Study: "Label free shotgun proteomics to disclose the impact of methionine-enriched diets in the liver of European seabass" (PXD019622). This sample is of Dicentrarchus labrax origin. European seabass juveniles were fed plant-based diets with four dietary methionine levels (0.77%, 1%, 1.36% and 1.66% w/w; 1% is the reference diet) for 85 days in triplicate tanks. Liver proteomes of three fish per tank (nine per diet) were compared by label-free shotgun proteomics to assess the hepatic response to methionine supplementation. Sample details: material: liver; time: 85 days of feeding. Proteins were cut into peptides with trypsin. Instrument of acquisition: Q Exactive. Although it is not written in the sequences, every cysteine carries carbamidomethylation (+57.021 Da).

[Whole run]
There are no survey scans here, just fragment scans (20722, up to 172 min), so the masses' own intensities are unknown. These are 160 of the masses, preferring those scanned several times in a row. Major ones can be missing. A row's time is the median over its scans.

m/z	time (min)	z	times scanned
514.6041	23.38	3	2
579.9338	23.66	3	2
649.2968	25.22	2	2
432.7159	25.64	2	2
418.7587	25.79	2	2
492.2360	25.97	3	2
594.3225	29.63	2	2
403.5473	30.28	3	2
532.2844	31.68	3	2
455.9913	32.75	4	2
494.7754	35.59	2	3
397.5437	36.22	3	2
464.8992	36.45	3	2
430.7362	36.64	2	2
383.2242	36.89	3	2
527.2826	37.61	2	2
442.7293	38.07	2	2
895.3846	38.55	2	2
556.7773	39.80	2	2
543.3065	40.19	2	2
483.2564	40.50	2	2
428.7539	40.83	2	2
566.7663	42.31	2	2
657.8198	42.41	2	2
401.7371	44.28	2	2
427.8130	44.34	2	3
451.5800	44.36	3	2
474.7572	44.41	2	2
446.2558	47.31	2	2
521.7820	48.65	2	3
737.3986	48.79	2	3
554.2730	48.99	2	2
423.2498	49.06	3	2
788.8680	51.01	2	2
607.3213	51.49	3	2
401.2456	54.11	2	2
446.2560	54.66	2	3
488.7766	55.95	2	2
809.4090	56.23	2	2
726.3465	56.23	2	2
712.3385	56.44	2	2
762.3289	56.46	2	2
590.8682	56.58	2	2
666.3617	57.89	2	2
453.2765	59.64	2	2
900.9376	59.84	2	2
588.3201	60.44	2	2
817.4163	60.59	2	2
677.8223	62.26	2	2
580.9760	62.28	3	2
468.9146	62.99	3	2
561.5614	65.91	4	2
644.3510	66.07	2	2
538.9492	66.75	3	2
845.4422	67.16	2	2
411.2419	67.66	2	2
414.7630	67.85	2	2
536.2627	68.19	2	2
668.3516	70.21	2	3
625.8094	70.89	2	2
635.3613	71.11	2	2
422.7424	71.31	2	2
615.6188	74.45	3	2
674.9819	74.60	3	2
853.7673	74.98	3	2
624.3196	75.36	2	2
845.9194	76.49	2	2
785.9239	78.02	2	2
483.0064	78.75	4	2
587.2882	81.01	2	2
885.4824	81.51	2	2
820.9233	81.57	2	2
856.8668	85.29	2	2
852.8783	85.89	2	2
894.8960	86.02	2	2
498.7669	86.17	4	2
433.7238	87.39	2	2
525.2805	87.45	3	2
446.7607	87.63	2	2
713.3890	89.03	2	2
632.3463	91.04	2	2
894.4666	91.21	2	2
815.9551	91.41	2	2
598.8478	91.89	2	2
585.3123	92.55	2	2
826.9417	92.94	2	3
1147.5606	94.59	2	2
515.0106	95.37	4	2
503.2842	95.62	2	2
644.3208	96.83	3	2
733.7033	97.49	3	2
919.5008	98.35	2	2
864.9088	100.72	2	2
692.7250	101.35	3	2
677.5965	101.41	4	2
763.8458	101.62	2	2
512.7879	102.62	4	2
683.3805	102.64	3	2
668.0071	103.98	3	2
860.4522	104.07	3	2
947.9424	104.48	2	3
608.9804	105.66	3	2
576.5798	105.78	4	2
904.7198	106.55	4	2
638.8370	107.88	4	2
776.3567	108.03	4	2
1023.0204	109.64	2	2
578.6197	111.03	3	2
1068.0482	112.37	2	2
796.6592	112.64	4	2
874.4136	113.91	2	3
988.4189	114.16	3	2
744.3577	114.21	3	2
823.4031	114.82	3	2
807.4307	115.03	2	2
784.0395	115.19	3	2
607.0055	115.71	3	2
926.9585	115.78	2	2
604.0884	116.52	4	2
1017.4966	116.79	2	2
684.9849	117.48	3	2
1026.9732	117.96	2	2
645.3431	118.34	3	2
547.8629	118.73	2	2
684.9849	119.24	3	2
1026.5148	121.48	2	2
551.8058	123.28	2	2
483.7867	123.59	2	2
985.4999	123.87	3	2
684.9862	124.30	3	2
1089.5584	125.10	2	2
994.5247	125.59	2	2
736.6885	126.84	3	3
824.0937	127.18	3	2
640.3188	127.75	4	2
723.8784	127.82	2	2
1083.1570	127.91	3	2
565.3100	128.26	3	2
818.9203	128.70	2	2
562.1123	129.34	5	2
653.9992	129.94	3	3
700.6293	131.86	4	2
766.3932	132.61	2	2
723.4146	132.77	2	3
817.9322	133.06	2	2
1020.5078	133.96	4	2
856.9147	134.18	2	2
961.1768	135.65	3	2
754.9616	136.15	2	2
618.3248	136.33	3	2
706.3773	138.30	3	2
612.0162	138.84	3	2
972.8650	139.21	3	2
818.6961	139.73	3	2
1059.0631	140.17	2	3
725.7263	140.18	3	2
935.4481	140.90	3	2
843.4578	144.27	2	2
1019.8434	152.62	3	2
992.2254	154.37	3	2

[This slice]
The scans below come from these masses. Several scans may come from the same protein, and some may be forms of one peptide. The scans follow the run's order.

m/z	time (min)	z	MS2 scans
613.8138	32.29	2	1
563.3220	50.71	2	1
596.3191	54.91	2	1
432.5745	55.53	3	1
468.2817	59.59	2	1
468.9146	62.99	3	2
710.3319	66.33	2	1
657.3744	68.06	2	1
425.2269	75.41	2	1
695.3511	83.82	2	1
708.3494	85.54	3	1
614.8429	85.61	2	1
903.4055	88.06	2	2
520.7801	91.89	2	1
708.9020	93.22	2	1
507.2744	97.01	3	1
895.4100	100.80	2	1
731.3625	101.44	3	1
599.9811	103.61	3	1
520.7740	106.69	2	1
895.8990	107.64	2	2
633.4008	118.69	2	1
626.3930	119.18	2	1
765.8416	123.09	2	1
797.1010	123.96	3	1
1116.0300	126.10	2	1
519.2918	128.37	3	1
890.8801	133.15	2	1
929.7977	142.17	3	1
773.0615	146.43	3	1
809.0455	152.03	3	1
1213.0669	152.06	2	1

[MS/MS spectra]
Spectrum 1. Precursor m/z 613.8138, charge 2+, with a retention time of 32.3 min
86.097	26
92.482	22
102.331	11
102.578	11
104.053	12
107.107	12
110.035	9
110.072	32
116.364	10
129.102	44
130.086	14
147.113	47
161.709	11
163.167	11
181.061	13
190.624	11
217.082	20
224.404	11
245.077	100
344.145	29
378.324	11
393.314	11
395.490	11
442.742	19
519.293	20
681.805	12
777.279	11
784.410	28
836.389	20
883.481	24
Annotated peaks: y1 +K 147.113, y5 519.293, y7 +HQ 784.410, y8 +V 883.481, b2 +DE 245.077, b3 +V 344.145, b8 836.389, y1-H2O 129.102, y1-NH3 130.086, a2 217.082, imm L/I 86.097, imm M 104.053, imm H 110.072
Peptide: DEVVHQAGMLK (confidence 99%)
Protein: Arp2/3 complex 34 kDa subunit (arpc2, A0A8C4FDQ0)

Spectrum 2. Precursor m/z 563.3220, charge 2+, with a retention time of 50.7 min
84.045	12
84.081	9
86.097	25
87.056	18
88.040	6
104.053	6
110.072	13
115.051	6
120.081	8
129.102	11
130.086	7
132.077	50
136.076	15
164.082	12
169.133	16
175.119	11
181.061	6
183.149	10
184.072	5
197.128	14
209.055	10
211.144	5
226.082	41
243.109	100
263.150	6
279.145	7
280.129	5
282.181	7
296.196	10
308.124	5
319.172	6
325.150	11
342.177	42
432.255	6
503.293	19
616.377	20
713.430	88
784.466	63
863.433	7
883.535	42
Annotated peaks: y1 +R 175.119, y3 +GS 319.172, y4 +I 432.255, y5 +A 503.293, y6 +L 616.377, y7 +P 713.430, y8 +A 784.466, y9 +V 883.535, b2 +NQ 243.109, b3 +V 342.177, b2-NH3 226.082, b3-NH3 325.150, a1 87.056, internal PL-CO 183.149, internal PL 211.144, internal APL 282.181, imm Q-NH3 84.045, imm L/I 86.097
Peptide: NQVAPLAIGSR (confidence 99%)
Protein: Collagen type VI alpha 3 chain (A0A8C4H2E7)

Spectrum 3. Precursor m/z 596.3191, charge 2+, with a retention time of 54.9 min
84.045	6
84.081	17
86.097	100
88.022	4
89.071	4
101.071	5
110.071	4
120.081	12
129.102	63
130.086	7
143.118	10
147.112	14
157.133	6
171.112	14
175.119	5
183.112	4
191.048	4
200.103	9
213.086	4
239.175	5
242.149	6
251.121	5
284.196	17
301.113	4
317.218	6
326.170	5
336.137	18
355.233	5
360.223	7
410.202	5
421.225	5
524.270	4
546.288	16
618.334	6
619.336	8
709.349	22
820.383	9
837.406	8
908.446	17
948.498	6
Annotated peaks: y1 +K 147.112, y3 +NV 360.223, y5 +GE 546.288, y6 +Y 709.349, y7 +Q 837.406, y8 +A 908.446, b2 +LG 171.112, b3 +L 284.196, b4 +A 355.233, y1-H2O 129.102, y1-NH3 130.086, y7-NH3 820.383, y7-H2O^2 410.202, a2 143.118, internal AQ 200.103, internal GLA 242.149, internal GEN 301.113, imm E-H2O 84.045, imm K-NH3 84.081, imm L/I 86.097, imm Q 101.071
Peptide: LGLAQYGENVK (confidence 90%)
Protein: Collagen type VI alpha 6 chain (LOC127362922, A0A8P4GET1)

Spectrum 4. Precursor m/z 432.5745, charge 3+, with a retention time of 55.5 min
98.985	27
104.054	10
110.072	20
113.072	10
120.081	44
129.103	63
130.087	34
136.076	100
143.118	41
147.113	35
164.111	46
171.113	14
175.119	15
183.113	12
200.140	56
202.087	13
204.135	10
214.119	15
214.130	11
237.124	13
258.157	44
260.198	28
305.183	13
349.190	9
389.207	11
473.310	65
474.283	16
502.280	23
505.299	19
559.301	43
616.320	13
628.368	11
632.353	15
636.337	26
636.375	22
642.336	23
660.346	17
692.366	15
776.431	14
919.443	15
Annotated peaks: y1 +K 147.113, y2 +L 260.198, y5 +GGV 473.310, y6 +Y 636.375, b2 +RT 258.157, b4 +PF 502.280, b5 +G 559.301, b6 +T 660.346, y1-H2O 129.103, y1-NH3 130.087, y8-H2O 776.431, b6-H2O 642.336, b9-H2O 919.443, a4 474.283, a6 632.353, internal GGV 214.119, imm F 120.081, imm Y 136.076
Peptide: RTPFGTYGGVLK (confidence 99%)
Protein: Acetyl-CoA acyltransferase 2 (acaa2, A0A8C4E4R1)

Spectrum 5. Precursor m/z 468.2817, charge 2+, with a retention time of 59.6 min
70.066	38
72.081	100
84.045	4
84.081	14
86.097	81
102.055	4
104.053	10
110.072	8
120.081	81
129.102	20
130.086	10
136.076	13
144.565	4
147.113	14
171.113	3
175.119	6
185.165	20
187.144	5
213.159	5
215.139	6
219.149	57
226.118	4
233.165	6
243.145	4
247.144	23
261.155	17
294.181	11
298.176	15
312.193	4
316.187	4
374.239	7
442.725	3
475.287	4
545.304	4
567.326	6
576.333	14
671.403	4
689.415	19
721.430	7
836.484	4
Annotated peaks: y1 +K 147.113, y2 +N 261.155, y3 +L 374.239, y4 +T 475.287, y5 +T 576.333, y6 +L 689.415, y7 +F 836.484, b2 +VF 247.144, y1-H2O 129.102, y1-NH3 130.086, y2-H2O 243.145, y6-H2O 671.403, a2 219.149, internal LT-CO 187.144, internal LT 215.139, internal LTT-H2O 298.176, internal LTT 316.187, imm V 72.081, imm K-NH3 84.081, imm L/I 86.097, imm F 120.081
Peptide: VFLTTLNK (confidence 99%)
Protein: Collagen type VI alpha 6 chain (LOC127362922, A0A8P4GET1)

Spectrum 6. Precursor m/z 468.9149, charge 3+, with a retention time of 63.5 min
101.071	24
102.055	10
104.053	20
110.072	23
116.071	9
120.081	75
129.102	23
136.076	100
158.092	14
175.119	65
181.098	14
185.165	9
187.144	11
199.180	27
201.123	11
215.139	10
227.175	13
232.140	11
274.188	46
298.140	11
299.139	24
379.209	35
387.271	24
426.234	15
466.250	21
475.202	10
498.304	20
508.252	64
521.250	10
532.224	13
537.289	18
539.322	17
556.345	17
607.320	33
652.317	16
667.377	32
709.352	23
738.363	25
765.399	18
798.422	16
Annotated peaks: y1 +R 175.119, y2 +G 232.140, y3 +F 379.209, y4 +E 508.252, y5 +V 607.320, y6 +M 738.363, b4 426.234, b5 +L 539.322, b6 +Q 667.377, b7 +M 798.422, y1-NH3 158.092, internal PAE 298.140, imm Q 101.071, imm E 102.055, imm M 104.053, imm F 120.081
Peptide: KPAELQMVEFGR (confidence 99%)
Protein: Collagen type VI alpha 6 chain (LOC127362986, A0A8P4G331)

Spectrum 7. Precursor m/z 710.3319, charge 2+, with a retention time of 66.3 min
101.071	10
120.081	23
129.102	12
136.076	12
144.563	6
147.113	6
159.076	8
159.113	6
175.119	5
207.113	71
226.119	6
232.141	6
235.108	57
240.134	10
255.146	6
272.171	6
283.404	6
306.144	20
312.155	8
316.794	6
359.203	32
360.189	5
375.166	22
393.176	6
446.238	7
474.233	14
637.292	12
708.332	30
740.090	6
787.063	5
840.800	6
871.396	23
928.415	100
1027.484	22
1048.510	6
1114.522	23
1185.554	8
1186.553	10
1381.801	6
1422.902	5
Annotated peaks: y1 +R 175.119, y2 +P 272.171, y3 +S 359.203, y4 +D 474.233, y5 +Y 637.292, y6 +A 708.332, y7 +Y 871.396, y8 +G 928.415, y9 +V 1027.484, y10 +S 1114.522, y11 +A 1185.554, b2 +SF 235.108, b3 +A 306.144, b4 +S 393.176, y2-NH3 255.146, b4-H2O 375.166, a2 207.113, internal AS 159.076, imm F 120.081, imm Y 136.076, y11 iso1 1186.553
Peptide: SFASVGYAYDSPR (confidence 99%)
Protein: Collagen type VI alpha 6 chain (LOC127362986, A0A8P4G331)

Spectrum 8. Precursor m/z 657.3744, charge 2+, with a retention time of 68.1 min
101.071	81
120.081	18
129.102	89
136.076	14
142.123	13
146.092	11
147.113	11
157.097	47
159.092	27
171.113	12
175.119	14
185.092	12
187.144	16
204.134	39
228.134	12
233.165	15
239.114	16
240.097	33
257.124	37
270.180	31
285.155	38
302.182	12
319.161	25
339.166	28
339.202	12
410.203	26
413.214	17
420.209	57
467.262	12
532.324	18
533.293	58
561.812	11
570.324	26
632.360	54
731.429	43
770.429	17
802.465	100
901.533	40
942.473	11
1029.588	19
Annotated peaks: y1 +K 147.113, y2 +G 204.134, y3 +D 319.161, y4 +T 420.209, y5 +I 533.293, y6 +V 632.360, y7 +V 731.429, y8 +A 802.465, y9 +V 901.533, y10 +Q 1029.588, b2 +GV 157.097, b3 +Q 285.155, b4 +Q 413.214, y11-H2O^2 570.324, a2 129.102, internal VA 171.113, internal VQ 228.134, internal QQ 257.124, internal VAV 270.180, imm Q 101.071
Peptide: GVQQVAVVITDGK (confidence 99%)
Protein: Collagen type VI alpha 6 chain (LOC127362922, A0A8P4GET1)

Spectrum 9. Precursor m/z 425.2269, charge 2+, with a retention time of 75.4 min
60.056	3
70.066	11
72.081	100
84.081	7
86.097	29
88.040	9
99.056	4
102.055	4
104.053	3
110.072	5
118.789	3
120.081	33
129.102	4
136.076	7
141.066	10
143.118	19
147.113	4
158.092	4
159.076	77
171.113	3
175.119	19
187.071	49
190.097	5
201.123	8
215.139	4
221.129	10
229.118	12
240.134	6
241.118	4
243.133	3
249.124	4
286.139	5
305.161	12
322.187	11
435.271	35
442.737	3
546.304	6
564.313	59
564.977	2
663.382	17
Annotated peaks: y1 +R 175.119, y2 +F 322.187, y3 +L 435.271, y4 +E 564.313, y5 +V 663.382, b2 +DA 187.071, b3 +V 286.139, y1-NH3 158.092, y2-NH3 305.161, y4-H2O 546.304, a1 88.040, a2 159.076, internal AV-CO 143.118, internal AV 171.113, internal VE-CO 201.123, internal EL-CO 215.139, internal VE 229.118, internal EL 243.133, imm V 72.081, imm L/I 86.097, imm E 102.055, imm F 120.081
Peptide: DAVELFR (confidence 99%)
Protein: Synaptojanin-2-binding protein (synj2bp, A0A8P4KIT4)

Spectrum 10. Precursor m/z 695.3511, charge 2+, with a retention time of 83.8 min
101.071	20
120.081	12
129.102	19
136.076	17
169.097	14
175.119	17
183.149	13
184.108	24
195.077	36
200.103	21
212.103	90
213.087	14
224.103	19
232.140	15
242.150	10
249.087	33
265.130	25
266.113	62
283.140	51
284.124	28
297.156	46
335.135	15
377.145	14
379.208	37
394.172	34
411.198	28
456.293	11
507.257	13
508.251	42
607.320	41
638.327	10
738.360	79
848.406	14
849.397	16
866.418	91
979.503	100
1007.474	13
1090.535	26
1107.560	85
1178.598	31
Annotated peaks: y1 +R 175.119, y2 +G 232.140, y3 +F 379.208, y4 +E 508.251, y5 +V 607.320, y6 +M 738.360, y7 +Q 866.418, y8 +L 979.503, y9 +Q 1107.560, y10 +A 1178.598, y11^2 +P 638.327, b2 +NP 212.103, b3 +A 283.140, b4 +Q 411.198, y7-H2O 848.406, y7-NH3 849.397, y9-NH3 1090.535, b2-NH3 195.077, b3-H2O 265.130, b3-NH3 266.113, b4-NH3 394.172, b5-NH3 507.257, a2 184.108, internal PA 169.097, internal AQ 200.103, internal QL 242.150, internal PAQ 297.156, imm Q 101.071, imm F 120.081
Peptide: NPAQLQMVEFGR (confidence 99%)
Protein: Collagen type VI alpha 6 chain (LOC127362922, A0A8P4GET1)

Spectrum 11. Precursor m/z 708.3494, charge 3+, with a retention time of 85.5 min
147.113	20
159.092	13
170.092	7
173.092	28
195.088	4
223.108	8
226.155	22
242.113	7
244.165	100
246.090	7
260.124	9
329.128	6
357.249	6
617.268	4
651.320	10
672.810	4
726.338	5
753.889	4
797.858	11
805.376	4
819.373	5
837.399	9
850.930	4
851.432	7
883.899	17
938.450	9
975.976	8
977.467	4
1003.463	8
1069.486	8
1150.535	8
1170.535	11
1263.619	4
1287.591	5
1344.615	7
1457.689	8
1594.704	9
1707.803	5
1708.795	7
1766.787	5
Annotated peaks: y1 +K 147.113, y2 +P 244.165, y3 +I 357.249, y12^2 753.889, y14^2 +GH 850.930, y16^2 +SY 975.976, b2 +TA 173.092, b3 +S 260.124, b6 +YGH 617.268, b9 +FGR 977.467, b13^2 726.338, b14^2 +W 819.373, b15 +E 1766.787, b15^2 883.899, y2-H2O 226.155, b3-H2O 242.113, internal GH 195.088, imm W 159.092, y14^2 iso1 851.432
Peptide: TASYGHFGRPEFTWEIPK (confidence 99%)
Protein: S-adenosylmethionine synthase (mat1a, A0A8C4D990)

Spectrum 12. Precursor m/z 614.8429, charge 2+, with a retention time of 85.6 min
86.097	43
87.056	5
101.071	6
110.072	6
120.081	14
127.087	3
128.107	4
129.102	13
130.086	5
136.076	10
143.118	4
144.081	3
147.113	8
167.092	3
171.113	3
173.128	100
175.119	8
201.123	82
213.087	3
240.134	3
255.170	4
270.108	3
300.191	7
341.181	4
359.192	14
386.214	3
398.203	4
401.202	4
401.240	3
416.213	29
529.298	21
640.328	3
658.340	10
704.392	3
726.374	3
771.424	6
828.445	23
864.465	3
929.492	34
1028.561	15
Annotated peaks: y1 +K 147.113, y3 +PD 359.192, y4 +G 416.213, y5 +I 529.298, y6 +E 658.340, y7 +L 771.424, y7^2 386.214, y8 +G 828.445, y9 +T 929.492, y10 +V 1028.561, b2 +SL 201.123, b3 +V 300.191, b4 +T 401.240, y1-H2O 129.102, y1-NH3 130.086, y3-H2O 341.181, y4-H2O 398.203, y6-H2O 640.328, a2 173.128, internal GL-CO 143.118, internal GL 171.113, internal PD 213.087, internal GPD 270.108, internal TGLE 401.202, imm L/I 86.097
Peptide: SLVTGLEIGPDK (confidence 99%)
Protein: Collagen type VI alpha 6 chain (LOC127362922, A0A8P4GET1)

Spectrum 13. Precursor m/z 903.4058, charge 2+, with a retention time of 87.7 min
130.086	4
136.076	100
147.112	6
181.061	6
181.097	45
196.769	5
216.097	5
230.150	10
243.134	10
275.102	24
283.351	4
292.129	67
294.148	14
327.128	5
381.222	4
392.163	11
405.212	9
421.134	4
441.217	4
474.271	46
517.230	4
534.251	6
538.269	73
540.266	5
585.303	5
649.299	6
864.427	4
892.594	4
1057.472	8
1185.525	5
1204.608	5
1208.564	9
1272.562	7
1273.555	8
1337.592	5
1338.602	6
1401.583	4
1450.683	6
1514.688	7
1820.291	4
Annotated peaks: y1 +K 147.112, y2 +M(+15.99) 294.148, y3 +F 441.217, y4 +P 538.269, y8 1057.472, y9 +Q 1185.525, y10 +S 1272.562, y11 +E 1401.583, y12 +L 1514.688, b2 +YQ 292.129, b3 +L 405.212, b4 +E 534.251, y1-NH3 130.086, y2-CH4SO 230.150, y4-CH4SO 474.271, y5-H2O 649.299, y7-CH4SO 864.427, y10-CH4SO 1208.564, y11-CH4SO 1337.592, y12-CH4SO 1450.683, b2-NH3 275.102, b4-NH3 517.230, internal SQ 216.097, internal LE 243.134, internal PFM(+15.99) 392.163, imm Y 136.076, y10 iso1 1273.555, y11-CH4SO iso1 1338.602
Peptide: YQLESQENFEPFM(+15.99)K (confidence 99%)
Protein: Fatty acid-binding protein, liver (LOC127376399, A0A8P4KIZ9)

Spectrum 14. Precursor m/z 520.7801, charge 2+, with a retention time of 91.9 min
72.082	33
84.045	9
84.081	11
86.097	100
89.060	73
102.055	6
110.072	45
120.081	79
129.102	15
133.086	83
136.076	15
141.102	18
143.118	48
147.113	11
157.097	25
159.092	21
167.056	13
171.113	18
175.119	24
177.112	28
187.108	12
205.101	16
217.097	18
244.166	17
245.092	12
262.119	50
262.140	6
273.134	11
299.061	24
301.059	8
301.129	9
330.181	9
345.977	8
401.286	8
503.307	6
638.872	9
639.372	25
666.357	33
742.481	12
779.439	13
Annotated peaks: y1 +R 175.119, y6 666.357, y7 +L 779.439, b2 +FN 262.119, b2-NH3 245.092, imm V 72.082, imm L/I 86.097, imm F 120.081
Peptide: FNLFSASVR (confidence 60%); else anything else (confidence 40%)
Protein: Coiled-coil domain-containing protein 51 (ccdc51, A0A8C4EMQ8), if the peptide is right

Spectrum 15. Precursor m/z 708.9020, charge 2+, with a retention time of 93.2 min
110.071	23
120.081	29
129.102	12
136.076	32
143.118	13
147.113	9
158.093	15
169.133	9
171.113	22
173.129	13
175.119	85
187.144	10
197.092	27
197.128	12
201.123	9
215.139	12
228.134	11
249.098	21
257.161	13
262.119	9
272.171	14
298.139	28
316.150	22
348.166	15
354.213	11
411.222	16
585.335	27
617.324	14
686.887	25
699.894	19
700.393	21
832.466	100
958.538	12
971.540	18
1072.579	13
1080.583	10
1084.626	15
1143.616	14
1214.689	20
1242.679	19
Annotated peaks: y1 +R 175.119, y7 832.466, b3 +(+42.01)-TAT 316.150, b5 +LR 585.335, b8 +PYL 958.538, b9 +N 1072.579, b10 +A 1143.616, b11 +V 1242.679, y1-NH3 158.093, y2-NH3 257.161, y8-NH3 971.540, y9-NH3 1084.626, b2-H2O 197.092, b3-H2O 298.139, b4-H2O 411.222, a11 1214.689, precursor-H2O^2 699.894, precursor-NH3^2 700.393, internal AV-CO 143.118, internal AV 171.113, internal TL-CO 187.144, internal TL-H2O 197.128, internal TL 215.139, internal LN 228.134, imm Y 136.076
Peptide: (+42.01)-TATLRPYLNAVR (confidence 99%)
Protein: Actin-related protein 2/3 complex subunit 4 (arpc4l, A0A8C4FAL4)

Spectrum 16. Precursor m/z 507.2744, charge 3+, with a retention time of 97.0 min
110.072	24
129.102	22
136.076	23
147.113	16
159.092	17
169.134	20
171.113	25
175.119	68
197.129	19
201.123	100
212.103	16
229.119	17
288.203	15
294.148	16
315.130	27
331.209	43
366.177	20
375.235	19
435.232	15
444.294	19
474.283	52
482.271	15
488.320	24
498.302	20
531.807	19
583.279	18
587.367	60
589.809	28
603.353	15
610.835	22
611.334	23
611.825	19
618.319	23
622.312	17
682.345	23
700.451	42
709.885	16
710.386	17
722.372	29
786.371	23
Annotated peaks: none
Peptide: unidentified

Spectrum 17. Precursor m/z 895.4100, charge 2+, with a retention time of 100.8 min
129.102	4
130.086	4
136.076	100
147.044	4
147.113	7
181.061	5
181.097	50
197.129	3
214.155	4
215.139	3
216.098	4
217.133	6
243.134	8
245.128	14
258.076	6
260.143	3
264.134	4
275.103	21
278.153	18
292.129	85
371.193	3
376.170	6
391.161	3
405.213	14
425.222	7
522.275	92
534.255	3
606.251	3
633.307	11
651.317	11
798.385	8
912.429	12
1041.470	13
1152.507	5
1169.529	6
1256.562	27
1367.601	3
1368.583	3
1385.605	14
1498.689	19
Relative to scan 13, the neutral mass is about 15.99 Da lighter. Recurring here: scan 13's b2, b3, b4 and y1. Moved by the same mass: that scan's y2 to 278.153, y3 to 425.222, y4 to 522.275, y8 to 1041.470, y9 to 1169.529.
Annotated peaks: y1 +K 147.113, y2 +M 278.153, y3 +F 425.222, y4 +P 522.275, y5 +E 651.317, y6 +F 798.385, y7 +N 912.429, y8 +E 1041.470, y9 +Q 1169.529, y10 +S 1256.562, y11 +E 1385.605, y12 +L 1498.689, b2 +YQ 292.129, b3 +L 405.213, b4 +E 534.255, y1-H2O 129.102, y1-NH3 130.086, y2-H2O 260.143, y5-H2O 633.307, y9-NH3 1152.507, y11-H2O 1367.601, y11-NH3 1368.583, b2-NH3 275.103, a2 264.134, internal LE-CO 215.139, internal SQ 216.098, internal PF-CO 217.133, internal LE 243.134, internal PF 245.128, internal QLE 371.193, internal PFM 376.170, internal ENF 391.161, imm Y 136.076
Peptide: YQLESQENFEPFMK (confidence 99%)
Protein: Fatty acid-binding protein, liver (LOC127376399, A0A8P4KIZ9)

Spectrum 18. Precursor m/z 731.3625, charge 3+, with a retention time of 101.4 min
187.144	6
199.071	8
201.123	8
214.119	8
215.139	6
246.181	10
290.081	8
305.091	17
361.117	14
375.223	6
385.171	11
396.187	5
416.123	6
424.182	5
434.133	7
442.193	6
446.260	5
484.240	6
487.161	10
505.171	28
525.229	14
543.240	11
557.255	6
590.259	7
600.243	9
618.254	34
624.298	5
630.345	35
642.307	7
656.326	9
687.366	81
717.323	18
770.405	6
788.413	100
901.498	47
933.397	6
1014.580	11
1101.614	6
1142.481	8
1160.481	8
Annotated peaks: y2 +VK 246.181, y3 +E 375.223, y4 +A 446.260, y6 +PS 630.345, y7 +G 687.366, y8 +T 788.413, y9 +I 901.498, y10 +L 1014.580, y11 +S 1101.614, b3 +SGC 305.091, b4 +E 434.133, b5 +A 505.171, b6 +I 618.254, b7 +V 717.323, b9 +DT 933.397, y8-H2O 770.405, b4-H2O 416.123, b5-H2O 487.161, b6-H2O 600.243, b12-H2O 1160.481, a6 590.259, internal IT-CO 187.144, internal SL 201.123, internal IT 215.139, internal CE 290.081, internal CEA 361.117, internal PSAE 385.171, internal PSAEV 484.240
Peptide: SGCEAIVDTGTSLITGPSAEVK (confidence 99%)
Protein: Cathepsin D (ctsd, A0A8C4I4Q0)

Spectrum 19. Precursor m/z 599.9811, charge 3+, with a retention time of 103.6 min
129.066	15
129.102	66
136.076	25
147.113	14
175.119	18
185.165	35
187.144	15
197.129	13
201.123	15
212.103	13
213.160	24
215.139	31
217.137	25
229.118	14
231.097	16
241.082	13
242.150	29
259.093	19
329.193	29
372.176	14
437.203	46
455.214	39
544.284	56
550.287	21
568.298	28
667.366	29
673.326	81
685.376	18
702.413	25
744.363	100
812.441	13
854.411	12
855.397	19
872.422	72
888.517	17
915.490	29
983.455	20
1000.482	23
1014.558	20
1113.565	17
Annotated peaks: y1 +R 175.119, y3 +GP 329.193, y5 +SQ 544.284, y6 +E 673.326, y7 +A 744.363, y8 +Q 872.422, y9 +Q 1000.482, y10 +L 1113.565, b2 +EE 259.093, b3 +L 372.176, b6 +TLV 685.376, y8-H2O 854.411, y8-NH3 855.397, y9-NH3 983.455, b2-H2O 241.082, b4-H2O 455.214, b5-H2O 568.298, b6-H2O 667.366, a2 231.097, internal LV-CO 185.165, internal LT-CO 187.144, internal LT-H2O 197.129, internal LV 213.160, internal LT 215.139, internal LQ 242.150
Peptide: EELTLVLQQAESQGPR (confidence 99%)
Protein: Collagen type VI alpha 3 chain (A0A8C4H2E7)

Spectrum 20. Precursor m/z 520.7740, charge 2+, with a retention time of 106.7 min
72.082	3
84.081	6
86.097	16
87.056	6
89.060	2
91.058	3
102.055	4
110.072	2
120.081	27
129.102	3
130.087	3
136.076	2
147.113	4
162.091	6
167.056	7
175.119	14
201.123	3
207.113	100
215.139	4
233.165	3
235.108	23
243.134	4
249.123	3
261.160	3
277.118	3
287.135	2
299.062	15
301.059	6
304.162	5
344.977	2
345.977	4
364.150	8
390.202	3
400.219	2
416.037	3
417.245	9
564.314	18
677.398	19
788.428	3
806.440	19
Annotated peaks: y1 +R 175.119, y2 +E 304.162, y3 +L 417.245, y4 +F 564.314, y5 +L 677.398, y6 +E 806.440, b2 +SF 235.108, b3 +E 364.150, y2-NH3 287.135, y3-NH3 400.219, y6-H2O 788.428, a2 207.113, internal EL-CO 215.139, internal LF-CO 233.165, internal EL 243.134, internal FE-CO 249.123, internal LF 261.160, internal FE 277.118, internal FEL 390.202, imm L/I 86.097, imm E 102.055, imm F 120.081
Peptide: SFELFLER (confidence 99%)
Protein: Histamine N-methyltransferase (LOC127366032, A0A8C4HZB9)

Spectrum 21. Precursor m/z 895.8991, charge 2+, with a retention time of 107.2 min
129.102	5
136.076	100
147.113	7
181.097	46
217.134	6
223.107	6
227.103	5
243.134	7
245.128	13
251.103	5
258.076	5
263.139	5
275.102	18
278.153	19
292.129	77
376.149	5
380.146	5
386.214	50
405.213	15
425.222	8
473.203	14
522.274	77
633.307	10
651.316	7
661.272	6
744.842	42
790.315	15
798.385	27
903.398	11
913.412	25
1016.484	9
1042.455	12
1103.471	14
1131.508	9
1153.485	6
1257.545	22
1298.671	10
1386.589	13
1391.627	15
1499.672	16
Against scan 17, the neutral mass is about 0.98 Da heavier. The peaks in common include that scan's b2, b3, y1, y2, y3, y4, y5 and y6. Shifted by that mass: scan 17's y7 to 913.412, y8 to 1042.455, y10 to 1257.545, y11 to 1386.589, y12 to 1499.672.
Annotated peaks: y1 +K 147.113, y2 +M 278.153, y3 +F 425.222, y4 +P 522.274, y5 +E 651.316, y6 +F 798.385, y7 +N(+0.98) 913.412, y8 +E 1042.455, y10 +SQ 1257.545, y11 +E 1386.589, y12 +L 1499.672, b2 +YQ 292.129, b3 +L 405.213, y1-H2O 129.102, y5-H2O 633.307, y9-NH3 1153.485, b2-NH3 275.102, internal PF-CO 217.134, internal EP 227.103, internal LE 243.134, internal PF 245.128, imm Y 136.076
Peptide: YQLESQEN(+0.98)FEPFMK (confidence 99%)
Protein: Fatty acid-binding protein, liver (LOC127376399, A0A8P4KIZ9)

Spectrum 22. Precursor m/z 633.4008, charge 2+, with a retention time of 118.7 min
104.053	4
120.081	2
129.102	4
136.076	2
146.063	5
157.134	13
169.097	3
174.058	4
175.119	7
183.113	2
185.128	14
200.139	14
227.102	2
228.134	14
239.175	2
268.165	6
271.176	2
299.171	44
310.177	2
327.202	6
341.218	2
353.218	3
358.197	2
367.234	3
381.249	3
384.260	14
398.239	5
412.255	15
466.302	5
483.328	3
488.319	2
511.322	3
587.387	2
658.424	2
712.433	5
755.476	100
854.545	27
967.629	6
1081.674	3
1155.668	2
Annotated peaks: y1 +R 175.119, y4 +ISL 488.319, y5 +V 587.387, y6 +A 658.424, y7 +P 755.476, y8 +V 854.545, y9 +I 967.629, y10 +N 1081.674, b2 +AL 185.128, b3 +N 299.171, b4 +I 412.255, b5 +V 511.322, a2 157.134, a3 271.176, a4 384.260, a5 483.328, internal PA 169.097, internal LN-CO 200.139, internal LN 228.134, internal VPA 268.165, internal NIV 327.202, internal LNI 341.218, internal VPAV 367.234, internal IVPA 381.249
Peptide: ALNIVPAVISLR (confidence 99%)
Protein: Collagen type VI alpha 6 chain (LOC127362986, A0A8P4G331)

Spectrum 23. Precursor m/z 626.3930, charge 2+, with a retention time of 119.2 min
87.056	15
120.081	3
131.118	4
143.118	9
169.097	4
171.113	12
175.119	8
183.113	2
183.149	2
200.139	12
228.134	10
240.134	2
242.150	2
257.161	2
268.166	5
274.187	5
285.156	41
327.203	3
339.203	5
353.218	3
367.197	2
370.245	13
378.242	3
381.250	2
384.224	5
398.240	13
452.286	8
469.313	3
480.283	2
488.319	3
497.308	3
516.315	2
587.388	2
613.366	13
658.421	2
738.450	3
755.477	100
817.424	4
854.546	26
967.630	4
Annotated peaks: y1 +R 175.119, y4 +ISL 488.319, y5 +V 587.388, y6 +A 658.421, y7 +P 755.477, y7^2 378.242, y8 +V 854.546, y9 +I 967.630, b2 +GL 171.113, b3 +N 285.156, b4 +I 398.240, b5 +V 497.308, y7-NH3 738.450, b5-NH3 480.283, a2 143.118, a3 257.161, a4 370.245, a5 469.313, internal PA 169.097, internal LN-CO 200.139, internal LN 228.134, internal VPA 268.166, internal NIV 327.203, internal IVPA 381.250, imm N 87.056
Peptide: GLNIVPAVISLR (confidence 99%)
Protein: Collagen type VI alpha 6 chain (LOC127362922, A0A8P4GET1)

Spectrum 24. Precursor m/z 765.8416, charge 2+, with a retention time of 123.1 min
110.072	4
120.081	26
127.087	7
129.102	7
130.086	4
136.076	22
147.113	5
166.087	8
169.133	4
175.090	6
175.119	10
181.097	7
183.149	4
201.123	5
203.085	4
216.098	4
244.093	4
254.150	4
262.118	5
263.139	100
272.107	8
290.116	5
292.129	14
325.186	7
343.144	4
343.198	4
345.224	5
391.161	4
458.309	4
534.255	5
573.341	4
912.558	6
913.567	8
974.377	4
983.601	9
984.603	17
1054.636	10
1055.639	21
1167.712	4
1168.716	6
Compared with scan 17, this peptide measures about 259.14 Da lighter. Recurring here: scan 17's b2 and b4. Moved by the same mass: scan 17's y3 to 166.087 (y1 here), y4 to 263.139 (y2 here).
Annotated peaks: y1 +F 166.087, y2 +P 263.139, b2 +YQ 292.129, b4 +LE 534.255, internal SQ 216.098, internal EN 244.093, internal NF 262.118, internal ENF 391.161, imm F 120.081, imm Y 136.076
Peptide: YQLESQENFEPF (confidence 75%); else anything else (confidence 25%)
Protein: Fatty acid-binding protein, liver (LOC127376399, A0A8P4KIZ9), if the peptide is right

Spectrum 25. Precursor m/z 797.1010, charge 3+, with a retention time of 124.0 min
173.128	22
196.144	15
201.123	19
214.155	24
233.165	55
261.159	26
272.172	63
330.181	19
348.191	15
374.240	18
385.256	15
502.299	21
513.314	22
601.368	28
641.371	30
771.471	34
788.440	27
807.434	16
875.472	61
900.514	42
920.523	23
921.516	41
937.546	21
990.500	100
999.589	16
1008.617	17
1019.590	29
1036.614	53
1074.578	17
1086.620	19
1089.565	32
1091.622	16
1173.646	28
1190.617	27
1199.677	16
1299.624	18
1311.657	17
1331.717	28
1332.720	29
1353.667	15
Annotated peaks: y2 +PR 272.172, y3 +L 385.256, y4 +Q 513.314, y5 +Q 641.371, y6 +F 788.440, y7 +S 875.472, y8 +D 990.500, y9 +V 1089.565, y10 +T 1190.617, y11 +Y 1353.667, y18^2 1074.578, b8 937.546, b9 +V 1036.614, b10 +Y 1199.677, b7-NH3 807.434, b8-NH3 920.523, b9-NH3 1019.590, a2 214.155, a9 1008.617, internal IS-CO 173.128, internal IS 201.123
Peptide: QISLRPELVYTVDSFQQLPR (confidence 99%)
Protein: Collagen type VI alpha 3 chain (A0A8C4H2E7)

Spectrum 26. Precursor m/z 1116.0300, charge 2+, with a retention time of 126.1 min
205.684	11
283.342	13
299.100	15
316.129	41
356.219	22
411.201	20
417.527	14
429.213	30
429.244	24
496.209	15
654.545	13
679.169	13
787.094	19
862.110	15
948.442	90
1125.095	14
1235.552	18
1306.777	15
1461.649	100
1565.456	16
Annotated peaks: y8 948.442, y11 +TAD 1235.552, y13 +PE 1461.649, b2 +EW 316.129, b3 +L 429.213, b3-H2O 411.201, internal LIE 356.219
Peptide: EWLIEVPETADPNEDQFAK (confidence 90%)
Protein: Ribosome biogenesis regulatory protein (A0A8C4DNX3)

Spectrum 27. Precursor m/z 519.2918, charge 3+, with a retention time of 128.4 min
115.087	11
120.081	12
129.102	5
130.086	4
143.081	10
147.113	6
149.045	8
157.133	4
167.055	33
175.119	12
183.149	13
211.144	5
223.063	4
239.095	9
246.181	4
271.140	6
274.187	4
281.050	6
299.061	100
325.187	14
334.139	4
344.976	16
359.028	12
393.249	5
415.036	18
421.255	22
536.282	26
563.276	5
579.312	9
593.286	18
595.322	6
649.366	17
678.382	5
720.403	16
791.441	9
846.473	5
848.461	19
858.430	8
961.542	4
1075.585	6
Annotated peaks: y1 +R 175.119, y2 +V 274.187, y3 +F 421.255, y4 +D 536.282, y5 +L 649.366, y5^2 325.187, y6 +A 720.403, y7 +A 791.441, y8 +G 848.461, y9 +L 961.542, y10 +N 1075.585, b2 +AA 143.081, b3 +Q 271.140, b6 +PIN 595.322, a2 115.087, imm F 120.081
Peptide: AAQPINLGAALDFVR (confidence 99%)
Protein: Collagen type VI alpha 3 chain (A0A8C4H2E7)

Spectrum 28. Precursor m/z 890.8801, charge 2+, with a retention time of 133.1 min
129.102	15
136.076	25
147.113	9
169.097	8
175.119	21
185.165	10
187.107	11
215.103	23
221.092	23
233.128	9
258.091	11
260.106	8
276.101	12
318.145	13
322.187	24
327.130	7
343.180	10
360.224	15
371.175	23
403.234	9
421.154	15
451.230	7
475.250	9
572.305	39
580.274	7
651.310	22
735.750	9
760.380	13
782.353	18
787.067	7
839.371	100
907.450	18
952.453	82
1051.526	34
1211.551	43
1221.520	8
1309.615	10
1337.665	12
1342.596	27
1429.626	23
Annotated peaks: y1 +R 175.119, y2 +F 322.187, y3 +E 451.230, y4 +E 580.274, y5 +A 651.310, y6 +M 782.353, y7 +G 839.371, y8 +L 952.453, y9 +V 1051.526, y10 +C 1211.551, y11 +M 1342.596, y12 +S 1429.626, b2 +YG 221.092, b4-H2O 421.154, internal GMS-H2O 258.091, internal CV 260.106, internal GMS 276.101, imm Y 136.076
Peptide: YGMSMCVLGMAEEFR (confidence 99%)
Protein: Hydroxysteroid dehydrogenase-like protein 2 (LOC127367653, A0A8P4KP60)

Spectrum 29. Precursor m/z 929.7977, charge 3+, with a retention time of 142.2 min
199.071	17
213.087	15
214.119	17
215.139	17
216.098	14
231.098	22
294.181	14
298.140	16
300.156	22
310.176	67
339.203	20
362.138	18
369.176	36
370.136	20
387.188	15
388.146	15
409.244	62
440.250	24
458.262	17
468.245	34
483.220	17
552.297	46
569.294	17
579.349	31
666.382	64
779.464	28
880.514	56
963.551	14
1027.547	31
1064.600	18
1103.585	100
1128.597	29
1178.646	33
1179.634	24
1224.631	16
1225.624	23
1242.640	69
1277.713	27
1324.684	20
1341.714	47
Annotated peaks: y2 +YK 310.176, y3 +V 409.244, y5 +GI 579.349, y6 +S 666.382, y7 +L 779.464, y8 +T 880.514, y9 +M(+15.99) 1027.547, y10 +T 1128.597, y11 +N 1242.640, y12 +V 1341.714, b3 +GIE 300.156, b4 +S 387.188, y9-CH4SO 963.551, y10-CH4SO 1064.600, y11-CH4SO 1178.646, y11-H2O 1224.631, y11-NH3 1225.624, y12-CH4SO 1277.713, y12-NH3 1324.684, b4-H2O 369.176, b5-H2O 468.245, b6-H2O 569.294, internal TE-H2O 213.087, internal VN 214.119, internal TI 215.139, internal NT 216.098, internal TE 231.098, internal TEM 362.138, internal DGNT 388.146
Peptide: GIESVTEMVDGNTIVNTM(+15.99)TLSGIVYK (confidence 90%)
Protein: Fatty acid-binding protein, liver (LOC127376399, A0A8P4KIZ9)

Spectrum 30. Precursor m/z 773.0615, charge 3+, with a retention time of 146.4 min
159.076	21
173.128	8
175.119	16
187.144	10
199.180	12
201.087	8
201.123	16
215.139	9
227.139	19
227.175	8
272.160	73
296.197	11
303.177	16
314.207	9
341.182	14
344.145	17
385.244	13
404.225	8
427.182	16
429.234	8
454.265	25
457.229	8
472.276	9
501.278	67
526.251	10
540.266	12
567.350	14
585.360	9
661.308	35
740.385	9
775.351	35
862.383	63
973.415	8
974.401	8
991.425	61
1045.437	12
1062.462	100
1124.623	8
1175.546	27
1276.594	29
Annotated peaks: y1 +R 175.119, y3 +GA 303.177, y4 +T 404.225, y5 +P 501.278, y6 +C 661.308, y7 +N 775.351, y8 +S 862.383, y9 +E 991.425, y10 +A 1062.462, y11 +I 1175.546, y12 +T 1276.594, b2 +SA 159.076, b3 +L 272.160, b4 +L 385.244, b5 +S 472.276, b6 +L 585.360, y9-H2O 973.415, y9-NH3 974.401, y10-NH3 1045.437, b5-H2O 454.265, b6-H2O 567.350, b11-H2O 1124.623, internal LS-CO 173.128, internal IT-CO 187.144, internal LL-CO 199.180, internal AE 201.087, internal LS 201.123, internal IT 215.139, internal LL 227.175, internal LLS-H2O 296.197, internal LLS 314.207, internal LDD 344.145, internal SLLD 429.234, internal LLDD 457.229
Peptide: SALLSLLDDITIAESNCPTGAR (confidence 99%)
Protein: Collagen type VI alpha 6 chain (LOC127362922, A0A8P4GET1)

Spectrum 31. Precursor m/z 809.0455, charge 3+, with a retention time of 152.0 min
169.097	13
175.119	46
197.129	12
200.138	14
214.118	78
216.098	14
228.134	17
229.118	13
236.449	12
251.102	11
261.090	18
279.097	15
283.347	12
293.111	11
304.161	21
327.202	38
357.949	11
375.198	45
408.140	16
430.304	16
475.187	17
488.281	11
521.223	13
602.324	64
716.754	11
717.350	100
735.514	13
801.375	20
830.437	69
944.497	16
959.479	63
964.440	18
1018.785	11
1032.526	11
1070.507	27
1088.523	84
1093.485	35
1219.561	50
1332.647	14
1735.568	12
Annotated peaks: y1 +R 175.119, y2 +E 304.161, y3 +A 375.198, y4 +I 488.281, y5 +N 602.324, y6 +D 717.350, y7 +L 830.437, y8 +E 959.479, y9 +E 1088.523, y10 +M 1219.561, y11 +L 1332.647, b2 +VN 214.118, b3 +I 327.202, b7 801.375, b8 +Y 964.440, b9 +E 1093.485, y9-H2O 1070.507, internal NI-CO 200.138, internal NI 228.134, internal DL 229.118, internal DY-CO 251.102, internal ME 261.090, internal DY 279.097, internal YE 293.111, internal DYE 408.140, internal MDLD 475.187, internal LDYE 521.223
Peptide: VNIMDLDYELMEELDNIAER (confidence 99%)
Protein: Collagen type VI alpha 3 chain (A0A8C4H2E7)

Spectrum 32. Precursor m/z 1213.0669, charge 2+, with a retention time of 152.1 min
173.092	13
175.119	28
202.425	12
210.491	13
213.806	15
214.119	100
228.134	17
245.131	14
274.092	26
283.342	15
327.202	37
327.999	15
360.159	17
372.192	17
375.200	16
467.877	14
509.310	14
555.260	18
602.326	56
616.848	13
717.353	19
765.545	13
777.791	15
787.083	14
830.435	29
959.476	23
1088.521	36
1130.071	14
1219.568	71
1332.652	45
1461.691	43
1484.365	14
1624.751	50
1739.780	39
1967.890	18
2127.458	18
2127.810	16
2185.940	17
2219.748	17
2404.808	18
The same neutral mass as scan 31, at another charge and at about the same time. Shared peaks include scan 31's y3, y5, y6, y7, y8, y9, y10 and y11.
Annotated peaks: y1 +R 175.119, y3 +AE 375.200, y5 +NI 602.326, y6 +D 717.353, y7 +L 830.435, y8 +E 959.476, y9 +E 1088.521, y10 +M 1219.568, y11 +L 1332.652, y12 +E 1461.691, y13 +Y 1624.751, y14 +D 1739.780, y16 +DL 1967.890, b2 +VN 214.119, b3 +I 327.202, b5-H2O 555.260, internal NI 228.134, internal IM 245.131, internal IMD 360.159
Peptide: VNIMDLDYELMEELDNIAER (confidence 99%)
Protein: Collagen type VI alpha 3 chain (A0A8C4H2E7)

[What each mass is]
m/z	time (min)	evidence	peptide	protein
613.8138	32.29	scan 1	DEVVHQAGMLK	arpc2
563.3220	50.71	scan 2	NQVAPLAIGSR	Collagen type VI alpha 3 chain (A0A8C4H2E7)
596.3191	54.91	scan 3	LGLAQYGENVK	Collagen type VI alpha 6 chain (A0A8P4GET1)
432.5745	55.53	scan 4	RTPFGTYGGVLK	acaa2
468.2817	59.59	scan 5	VFLTTLNK	Collagen type VI alpha 6 chain (A0A8P4GET1)
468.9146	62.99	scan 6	KPAELQMVEFGR	Collagen type VI alpha 6 chain (A0A8P4G331)
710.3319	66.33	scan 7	SFASVGYAYDSPR	Collagen type VI alpha 6 chain (A0A8P4G331)
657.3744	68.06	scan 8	GVQQVAVVITDGK	Collagen type VI alpha 6 chain (A0A8P4GET1)
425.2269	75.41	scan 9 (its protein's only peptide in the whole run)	DAVELFR	synj2bp (rests on one peptide)
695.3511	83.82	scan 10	NPAQLQMVEFGR	Collagen type VI alpha 6 chain (A0A8P4GET1)
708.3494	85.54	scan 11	TASYGHFGRPEFTWEIPK	mat1a
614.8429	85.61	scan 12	SLVTGLEIGPDK	Collagen type VI alpha 6 chain (A0A8P4GET1)
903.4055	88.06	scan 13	YQLESQENFEPFM(+15.99)K	Fatty acid-binding protein, liver (A0A8P4KIZ9)
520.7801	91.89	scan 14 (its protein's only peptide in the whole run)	FNLFSASVR (uncertain)	ccdc51, if the peptide is right (rests on one peptide)
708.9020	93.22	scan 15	(+42.01)-TATLRPYLNAVR	arpc4l
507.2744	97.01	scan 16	unknown	-
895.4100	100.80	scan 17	YQLESQENFEPFMK	Fatty acid-binding protein, liver (A0A8P4KIZ9)
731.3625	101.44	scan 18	SGCEAIVDTGTSLITGPSAEVK	ctsd
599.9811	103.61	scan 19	EELTLVLQQAESQGPR	Collagen type VI alpha 3 chain (A0A8C4H2E7)
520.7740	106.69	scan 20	SFELFLER	Histamine N-methyltransferase (A0A8C4HZB9)
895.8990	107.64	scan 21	YQLESQEN(+0.98)FEPFMK	Fatty acid-binding protein, liver (A0A8P4KIZ9)
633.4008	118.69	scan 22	ALNIVPAVISLR	Collagen type VI alpha 6 chain (A0A8P4G331)
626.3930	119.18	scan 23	GLNIVPAVISLR	Collagen type VI alpha 6 chain (A0A8P4GET1)
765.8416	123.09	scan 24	YQLESQENFEPF (uncertain)	Fatty acid-binding protein, liver (A0A8P4KIZ9), if the peptide is right
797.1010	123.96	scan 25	QISLRPELVYTVDSFQQLPR	Collagen type VI alpha 3 chain (A0A8C4H2E7)
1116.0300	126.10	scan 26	EWLIEVPETADPNEDQFAK	Ribosome biogenesis regulatory protein (A0A8C4DNX3)
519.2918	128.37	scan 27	AAQPINLGAALDFVR	Collagen type VI alpha 3 chain (A0A8C4H2E7)
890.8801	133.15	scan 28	YGMSMCVLGMAEEFR	Hydroxysteroid dehydrogenase-like protein 2 (A0A8P4KP60)
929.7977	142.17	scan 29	GIESVTEMVDGNTIVNTM(+15.99)TLSGIVYK	Fatty acid-binding protein, liver (A0A8P4KIZ9)
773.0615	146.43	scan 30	SALLSLLDDITIAESNCPTGAR	Collagen type VI alpha 6 chain (A0A8P4GET1)
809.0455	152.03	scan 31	VNIMDLDYELMEELDNIAER	Collagen type VI alpha 3 chain (A0A8C4H2E7)
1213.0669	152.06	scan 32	VNIMDLDYELMEELDNIAER	Collagen type VI alpha 3 chain (A0A8C4H2E7)

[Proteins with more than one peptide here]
- Scans 2, 19, 25, 27, 31 and 32: 5 peptides of Collagen type VI alpha 3 chain (A0A8C4H2E7). These scans cover residues 307-321, 820-835, 1174-1184, 1193-1212 and 1818-1837 of its 2961 residues.
- Scans 3, 5, 8, 10, 12, 23 and 30: 7 peptides of Collagen type VI alpha 6 chain (LOC127362922, A0A8P4GET1). These scans cover residues 263-274, 470-480, 726-738, 1742-1753, 2179-2200, 2291-2302 and 2553-2560 of its 2779 residues.
- Scans 6, 7 and 22: 3 peptides of Collagen type VI alpha 6 chain (LOC127362986, A0A8P4G331). These scans cover residues 375-387, 1528-1539 and 2072-2083 of its 2481 residues.
- Scans 13, 17, 21 and 29: 2 peptides of Fatty acid-binding protein, liver (LOC127376399, A0A8P4KIZ9). These scans cover residues 7-20 and 96-121 of its 127 residues. Scan 24 may belong here too.